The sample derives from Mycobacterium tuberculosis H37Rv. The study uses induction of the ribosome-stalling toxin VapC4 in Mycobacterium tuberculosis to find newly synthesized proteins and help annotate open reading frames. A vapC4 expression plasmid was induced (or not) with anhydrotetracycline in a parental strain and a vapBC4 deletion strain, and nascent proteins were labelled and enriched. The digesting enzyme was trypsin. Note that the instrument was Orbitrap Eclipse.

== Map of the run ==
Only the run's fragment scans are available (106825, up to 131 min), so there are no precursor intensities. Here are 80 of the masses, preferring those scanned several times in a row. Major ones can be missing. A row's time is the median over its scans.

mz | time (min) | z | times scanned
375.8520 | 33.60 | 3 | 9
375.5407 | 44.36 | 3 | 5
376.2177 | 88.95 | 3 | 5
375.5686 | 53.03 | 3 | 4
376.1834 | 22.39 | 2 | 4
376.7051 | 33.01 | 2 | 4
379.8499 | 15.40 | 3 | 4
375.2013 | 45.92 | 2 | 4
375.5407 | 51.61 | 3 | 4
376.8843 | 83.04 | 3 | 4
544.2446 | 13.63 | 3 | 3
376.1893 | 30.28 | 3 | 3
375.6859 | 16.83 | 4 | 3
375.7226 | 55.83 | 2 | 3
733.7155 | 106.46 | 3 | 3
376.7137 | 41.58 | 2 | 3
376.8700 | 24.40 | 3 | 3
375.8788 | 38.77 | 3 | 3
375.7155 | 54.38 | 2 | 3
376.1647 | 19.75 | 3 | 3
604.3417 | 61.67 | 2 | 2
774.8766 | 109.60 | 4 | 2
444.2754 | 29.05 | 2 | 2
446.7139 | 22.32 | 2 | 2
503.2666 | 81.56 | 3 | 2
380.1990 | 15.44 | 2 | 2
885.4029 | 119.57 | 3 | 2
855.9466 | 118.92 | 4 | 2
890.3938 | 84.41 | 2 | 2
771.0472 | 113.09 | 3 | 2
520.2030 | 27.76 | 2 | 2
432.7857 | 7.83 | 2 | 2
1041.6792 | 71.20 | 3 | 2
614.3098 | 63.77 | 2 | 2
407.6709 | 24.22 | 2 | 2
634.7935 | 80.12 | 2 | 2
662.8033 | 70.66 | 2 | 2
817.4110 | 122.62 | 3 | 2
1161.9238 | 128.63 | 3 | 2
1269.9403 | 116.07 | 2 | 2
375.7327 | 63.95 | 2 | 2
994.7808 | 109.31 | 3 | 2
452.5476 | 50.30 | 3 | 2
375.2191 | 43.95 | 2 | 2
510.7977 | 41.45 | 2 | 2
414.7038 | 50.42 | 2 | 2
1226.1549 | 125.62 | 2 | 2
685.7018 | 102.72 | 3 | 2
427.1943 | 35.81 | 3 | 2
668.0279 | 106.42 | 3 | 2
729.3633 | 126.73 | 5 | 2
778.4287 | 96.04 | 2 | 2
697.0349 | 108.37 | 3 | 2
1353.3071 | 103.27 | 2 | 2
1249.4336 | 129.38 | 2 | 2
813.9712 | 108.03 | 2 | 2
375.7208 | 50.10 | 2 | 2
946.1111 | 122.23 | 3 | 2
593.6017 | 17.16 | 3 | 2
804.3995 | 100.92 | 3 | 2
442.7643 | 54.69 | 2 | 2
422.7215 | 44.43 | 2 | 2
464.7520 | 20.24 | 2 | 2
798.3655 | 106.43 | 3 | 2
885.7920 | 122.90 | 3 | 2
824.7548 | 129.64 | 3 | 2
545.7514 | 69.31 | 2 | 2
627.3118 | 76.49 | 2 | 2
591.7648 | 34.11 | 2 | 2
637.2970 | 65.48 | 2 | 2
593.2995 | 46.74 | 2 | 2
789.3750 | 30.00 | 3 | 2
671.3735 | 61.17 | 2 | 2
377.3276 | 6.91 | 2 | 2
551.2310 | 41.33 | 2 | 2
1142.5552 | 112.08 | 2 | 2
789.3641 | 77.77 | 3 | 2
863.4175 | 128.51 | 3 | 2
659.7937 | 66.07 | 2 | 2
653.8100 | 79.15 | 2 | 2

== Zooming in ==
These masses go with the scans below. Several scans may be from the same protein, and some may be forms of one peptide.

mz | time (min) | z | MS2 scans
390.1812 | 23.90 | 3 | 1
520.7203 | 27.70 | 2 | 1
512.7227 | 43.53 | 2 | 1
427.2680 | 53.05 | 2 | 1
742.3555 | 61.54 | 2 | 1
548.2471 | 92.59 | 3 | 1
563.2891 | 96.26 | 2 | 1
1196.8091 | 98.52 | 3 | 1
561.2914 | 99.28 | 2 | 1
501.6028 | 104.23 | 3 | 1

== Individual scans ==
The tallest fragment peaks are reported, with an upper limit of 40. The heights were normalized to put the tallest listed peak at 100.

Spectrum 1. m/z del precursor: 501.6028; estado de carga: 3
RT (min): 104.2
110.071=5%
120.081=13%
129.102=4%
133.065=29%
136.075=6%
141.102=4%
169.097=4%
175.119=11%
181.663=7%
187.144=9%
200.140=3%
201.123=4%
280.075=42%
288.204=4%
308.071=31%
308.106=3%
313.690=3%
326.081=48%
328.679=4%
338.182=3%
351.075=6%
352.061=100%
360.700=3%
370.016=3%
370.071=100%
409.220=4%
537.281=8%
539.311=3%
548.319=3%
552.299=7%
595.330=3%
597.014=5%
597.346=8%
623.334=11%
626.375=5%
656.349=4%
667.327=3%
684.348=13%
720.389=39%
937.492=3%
Fragment assignments: 110.071 = H immonium | 120.081 = F immonium | 175.119 = y1+ | 201.123 = b2+ | 338.182 = b3+ | 360.700 = y6++ | 409.220 = b4+ | 537.281 = b5+ | 552.299 = y4+ | 623.334 = y5+ | 656.349 = a6+ | 667.327 = b6-NH3+ | 684.348 = b6+ | 720.389 = y6+
Leading candidate: VTHAQFVPAMFVR
Est. probability: 0.99
From: Probable fatty-acid-CoA ligase FadD4 (Fatty-acid-CoA synthetase) (Fatty-acid-CoA synthase) (fadD4, P96396)

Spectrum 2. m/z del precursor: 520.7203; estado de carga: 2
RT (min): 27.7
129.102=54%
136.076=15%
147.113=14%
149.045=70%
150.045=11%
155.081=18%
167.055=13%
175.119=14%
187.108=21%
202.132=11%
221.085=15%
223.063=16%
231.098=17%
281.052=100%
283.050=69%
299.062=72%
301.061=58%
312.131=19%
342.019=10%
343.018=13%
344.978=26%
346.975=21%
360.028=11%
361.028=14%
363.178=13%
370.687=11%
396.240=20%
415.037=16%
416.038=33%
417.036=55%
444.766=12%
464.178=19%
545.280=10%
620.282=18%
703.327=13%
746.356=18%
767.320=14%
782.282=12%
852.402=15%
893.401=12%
Fragment assignments: 175.119 = y1+ | 464.178 = y7++ | 620.282 = y5+ | 767.320 = y6+
Leading candidate: IC[Carbamidomethyl]M[Oxidation]GC[Carbamidomethyl]EVR
Est. probability: 0.90
From: Transcriptional regulator WhiB2 (whiB2, O53353)

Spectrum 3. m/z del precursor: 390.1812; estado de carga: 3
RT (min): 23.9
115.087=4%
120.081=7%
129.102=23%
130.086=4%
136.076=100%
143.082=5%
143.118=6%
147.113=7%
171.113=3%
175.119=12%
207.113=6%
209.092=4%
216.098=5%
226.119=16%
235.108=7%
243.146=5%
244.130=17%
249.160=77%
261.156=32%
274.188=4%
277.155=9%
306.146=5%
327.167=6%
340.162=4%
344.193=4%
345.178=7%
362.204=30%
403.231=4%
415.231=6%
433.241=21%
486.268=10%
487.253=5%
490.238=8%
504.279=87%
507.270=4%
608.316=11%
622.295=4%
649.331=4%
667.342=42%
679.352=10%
Fragment assignments: 175.119 = y1+ | 274.188 = y2+ | 403.231 = y3+
Leading candidate: KIC[Carbamidomethyl]M[Oxidation]GC[Carbamidomethyl]EVR
Est. probability: 0.90
From: Transcriptional regulator WhiB2 (whiB2, O53353)
Probable second peptide in the scan: LYAATNK, charge 2, m/z 390.72; its peaks: 147.113 = y1+ | 261.156 = y2+ | 277.155 = b2+ | 362.204 = y3+ | 433.241 = y4+ | 504.279 = y5+ | 667.342 = y6+

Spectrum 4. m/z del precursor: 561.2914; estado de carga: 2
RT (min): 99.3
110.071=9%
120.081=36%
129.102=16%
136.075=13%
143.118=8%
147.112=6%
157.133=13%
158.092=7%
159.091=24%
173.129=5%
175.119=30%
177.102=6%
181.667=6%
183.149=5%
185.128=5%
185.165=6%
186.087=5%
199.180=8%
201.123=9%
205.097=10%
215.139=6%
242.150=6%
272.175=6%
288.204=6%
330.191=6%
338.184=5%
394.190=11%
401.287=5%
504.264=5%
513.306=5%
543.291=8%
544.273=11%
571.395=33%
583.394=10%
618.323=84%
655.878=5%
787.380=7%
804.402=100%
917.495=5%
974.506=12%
Fragment assignments: 120.081 = F immonium | 158.092 = y1-NH3+ | 159.091 = W immonium | 173.129 = internal-LS-CO | 175.119 = y1+ | 177.102 = a2+ | 201.123 = internal-LS | 205.097 = b2+ | 394.190 = y7-NH3++ | 504.264 = b4+ | 543.291 = y5-H2O+ | 544.273 = y5-NH3+ | 618.323 = y6+ | 787.380 = y7-NH3+ | 804.402 = y7+ | 917.495 = y8+ | 974.506 = y9+
Leading candidate: FGIWGGLSER
Est. probability: 0.99
From: Transcriptional regulator WhiB2 (whiB2, O53353)

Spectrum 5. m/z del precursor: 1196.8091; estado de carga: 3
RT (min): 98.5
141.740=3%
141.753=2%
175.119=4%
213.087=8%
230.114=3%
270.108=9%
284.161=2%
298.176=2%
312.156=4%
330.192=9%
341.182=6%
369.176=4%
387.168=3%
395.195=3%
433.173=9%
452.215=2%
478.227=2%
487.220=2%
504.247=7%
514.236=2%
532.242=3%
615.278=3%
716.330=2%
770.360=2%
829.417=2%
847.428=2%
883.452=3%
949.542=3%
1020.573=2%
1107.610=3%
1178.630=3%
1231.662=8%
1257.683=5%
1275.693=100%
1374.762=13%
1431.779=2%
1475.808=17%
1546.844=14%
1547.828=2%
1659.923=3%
Fragment assignments: -
Leading candidate: no peptide assigned

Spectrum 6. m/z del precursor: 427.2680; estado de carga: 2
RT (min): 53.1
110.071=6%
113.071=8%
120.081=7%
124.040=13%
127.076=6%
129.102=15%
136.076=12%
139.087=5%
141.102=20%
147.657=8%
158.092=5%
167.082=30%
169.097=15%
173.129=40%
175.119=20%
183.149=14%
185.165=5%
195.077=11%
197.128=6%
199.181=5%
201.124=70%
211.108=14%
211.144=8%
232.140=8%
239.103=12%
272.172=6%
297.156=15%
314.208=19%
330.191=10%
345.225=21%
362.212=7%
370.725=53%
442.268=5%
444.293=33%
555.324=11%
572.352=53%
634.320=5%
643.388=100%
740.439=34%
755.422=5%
Fragment assignments: 141.102 = internal-PA-CO | 158.092 = y1-NH3+ | 169.097 = internal-PA | 175.119 = y1+ | 183.149 = a2+ | 211.144 = b2+ | 232.140 = y2+ | 297.156 = internal-PAQ | 345.225 = y3+ | 362.212 = y7-NH3++ | 370.725 = y7++ | 444.293 = y4+ | 555.324 = y5-NH3+ | 572.352 = y5+ | 643.388 = y6+ | 740.439 = y7+
Leading candidate: LPAQVLGR
Est. probability: 0.99
From: tRNA dimethylallyltransferase (miaA, A0A655IPS6)

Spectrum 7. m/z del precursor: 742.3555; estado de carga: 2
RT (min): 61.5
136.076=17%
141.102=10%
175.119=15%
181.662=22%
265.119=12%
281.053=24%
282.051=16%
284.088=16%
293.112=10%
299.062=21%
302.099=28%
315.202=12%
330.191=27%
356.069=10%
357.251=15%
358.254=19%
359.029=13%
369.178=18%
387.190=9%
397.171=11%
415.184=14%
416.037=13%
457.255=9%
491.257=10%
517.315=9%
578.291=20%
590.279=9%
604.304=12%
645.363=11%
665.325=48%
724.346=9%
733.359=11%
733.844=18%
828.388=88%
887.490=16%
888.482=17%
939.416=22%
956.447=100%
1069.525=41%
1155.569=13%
Fragment assignments: 136.076 = Y immonium | 175.119 = y1+ | 284.088 = b3-H2O+ | 302.099 = b3+ | 387.190 = a4+ | 397.171 = b4-H2O+ | 415.184 = b4+ | 491.257 = y5+ | 578.291 = y6+ | 665.325 = y7+ | 733.359 = prec-H2O++ | 733.844 = prec-NH3++ | 828.388 = y8+ | 939.416 = y9-NH3+ | 956.447 = y9+ | 1069.525 = y10+
Leading candidate: EGDLLQYSSGTTGR
Est. probability: 0.99
From: Probable fatty-acid-CoA ligase FadD4 (Fatty-acid-CoA synthetase) (Fatty-acid-CoA synthase) (fadD4, P96396)

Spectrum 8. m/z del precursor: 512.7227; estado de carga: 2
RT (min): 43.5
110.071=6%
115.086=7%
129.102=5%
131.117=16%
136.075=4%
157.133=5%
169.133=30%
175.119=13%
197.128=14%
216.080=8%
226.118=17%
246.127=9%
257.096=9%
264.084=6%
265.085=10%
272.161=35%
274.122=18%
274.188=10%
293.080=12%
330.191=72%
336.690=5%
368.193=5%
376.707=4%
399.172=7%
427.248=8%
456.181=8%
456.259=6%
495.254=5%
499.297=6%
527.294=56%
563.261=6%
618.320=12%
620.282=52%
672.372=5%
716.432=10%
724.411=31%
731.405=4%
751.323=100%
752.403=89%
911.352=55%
Against scan 2, this peptide measures about 16.00 Da lighter. The peaks in common include scan 2's y1+ and y5+. Shifted by that mass, divided by the ion's charge: that scan's y6+ to 751.323, y7++ to 456.181.
Fragment assignments: 175.119 = y1+ | 246.127 = a2+ | 274.122 = b2+ | 274.188 = y2+ | 456.181 = y7++ | 563.261 = y4+ | 620.282 = y5+ | 751.323 = y6+ | 911.352 = y7+
Leading candidate: IC[Carbamidomethyl]MGC[Carbamidomethyl]EVR
Est. probability: 0.99
From: Transcriptional regulator WhiB2 (whiB2, O53353)

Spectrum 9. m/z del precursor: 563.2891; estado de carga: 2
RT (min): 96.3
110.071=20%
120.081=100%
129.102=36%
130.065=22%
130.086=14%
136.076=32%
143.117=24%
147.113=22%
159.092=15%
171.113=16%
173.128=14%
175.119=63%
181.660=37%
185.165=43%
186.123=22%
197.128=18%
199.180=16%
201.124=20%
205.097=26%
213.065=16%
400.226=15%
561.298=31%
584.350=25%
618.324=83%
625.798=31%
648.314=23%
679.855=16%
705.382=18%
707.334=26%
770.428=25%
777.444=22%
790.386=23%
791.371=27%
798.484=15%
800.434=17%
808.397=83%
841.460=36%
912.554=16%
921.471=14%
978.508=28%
Against scan 4, this peptide measures about 4.00 Da heavier. The peaks in common include scan 4's b2+, y1+ and y6+. Shifted by that mass: scan 4's y7+ to 808.397, y8+ to 921.471, y9+ to 978.508.
Fragment assignments: 120.081 = F immonium | 143.117 = internal-GI-CO | 159.092 = W immonium | 171.113 = internal-GI | 173.128 = internal-LS-CO | 175.119 = y1+ | 201.124 = internal-LS | 205.097 = b2+ | 561.298 = y5+ | 618.324 = y6+ | 790.386 = y7-H2O+ | 791.371 = y7-NH3+ | 808.397 = y7+ | 921.471 = y8+ | 978.508 = y9+
Leading candidate: FGIW[Trp->Kynurenin]GGLSER
Est. probability: 0.90
From: Transcriptional regulator WhiB2 (whiB2, O53353)

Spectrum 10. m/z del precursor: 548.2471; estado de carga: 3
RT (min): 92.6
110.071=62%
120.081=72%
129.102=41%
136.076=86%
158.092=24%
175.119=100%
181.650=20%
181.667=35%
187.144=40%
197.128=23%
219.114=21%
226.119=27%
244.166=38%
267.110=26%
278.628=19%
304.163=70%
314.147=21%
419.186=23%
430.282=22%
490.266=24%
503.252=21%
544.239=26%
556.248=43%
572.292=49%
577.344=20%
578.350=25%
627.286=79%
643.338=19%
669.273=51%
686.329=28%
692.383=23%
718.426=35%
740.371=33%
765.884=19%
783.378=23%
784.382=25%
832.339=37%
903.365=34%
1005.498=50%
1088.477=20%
Fragment assignments: 110.071 = H immonium | 136.076 = Y immonium | 158.092 = y1-NH3+ | 175.119 = y1+ | 267.110 = b2+ | 278.628 = y4++ | 304.163 = y2+ | 314.147 = y5++ | 419.186 = y3+ | 544.239 = b9++ | 556.248 = y4+ | 627.286 = y5+ | 669.273 = b5+ | 740.371 = y6+ | 832.339 = b6+ | 903.365 = b7+
Leading candidate: HEC[Carbamidomethyl]LEYALAHDER
Est. probability: 0.99
From: Transcriptional regulator WhiB2 (whiB2, O53353)

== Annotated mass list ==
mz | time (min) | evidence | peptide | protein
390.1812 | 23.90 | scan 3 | KIC[Carbamidomethyl]M[Oxidation]GC[Carbamidomethyl]EVR | whiB2
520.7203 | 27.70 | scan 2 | IC[Carbamidomethyl]M[Oxidation]GC[Carbamidomethyl]EVR | whiB2
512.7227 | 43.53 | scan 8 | IC[Carbamidomethyl]MGC[Carbamidomethyl]EVR | whiB2
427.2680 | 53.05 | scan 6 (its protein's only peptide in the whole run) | LPAQVLGR | miaA (rests on one peptide)
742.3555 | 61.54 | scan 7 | EGDLLQYSSGTTGR | fadD4
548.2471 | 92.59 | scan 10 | HEC[Carbamidomethyl]LEYALAHDER | whiB2
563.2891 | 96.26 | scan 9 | FGIW[Trp->Kynurenin]GGLSER | whiB2
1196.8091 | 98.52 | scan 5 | no label | -
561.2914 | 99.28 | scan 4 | FGIWGGLSER | whiB2
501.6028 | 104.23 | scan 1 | VTHAQFVPAMFVR | fadD4

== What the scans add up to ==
- Scans 1 and 7: 2 peptides of Probable fatty-acid-CoA ligase FadD4 (Fatty-acid-CoA synthetase) (Fatty-acid-CoA synthase) (fadD4, P96396). These scans cover residues 185-198 and 277-289 of its 537 residues.
- Scans 2, 3, 4, 8, 9 and 10: 4 peptides of Transcriptional regulator WhiB2 (whiB2, O53353). These scans cover residues 48-79 of its 89 residues.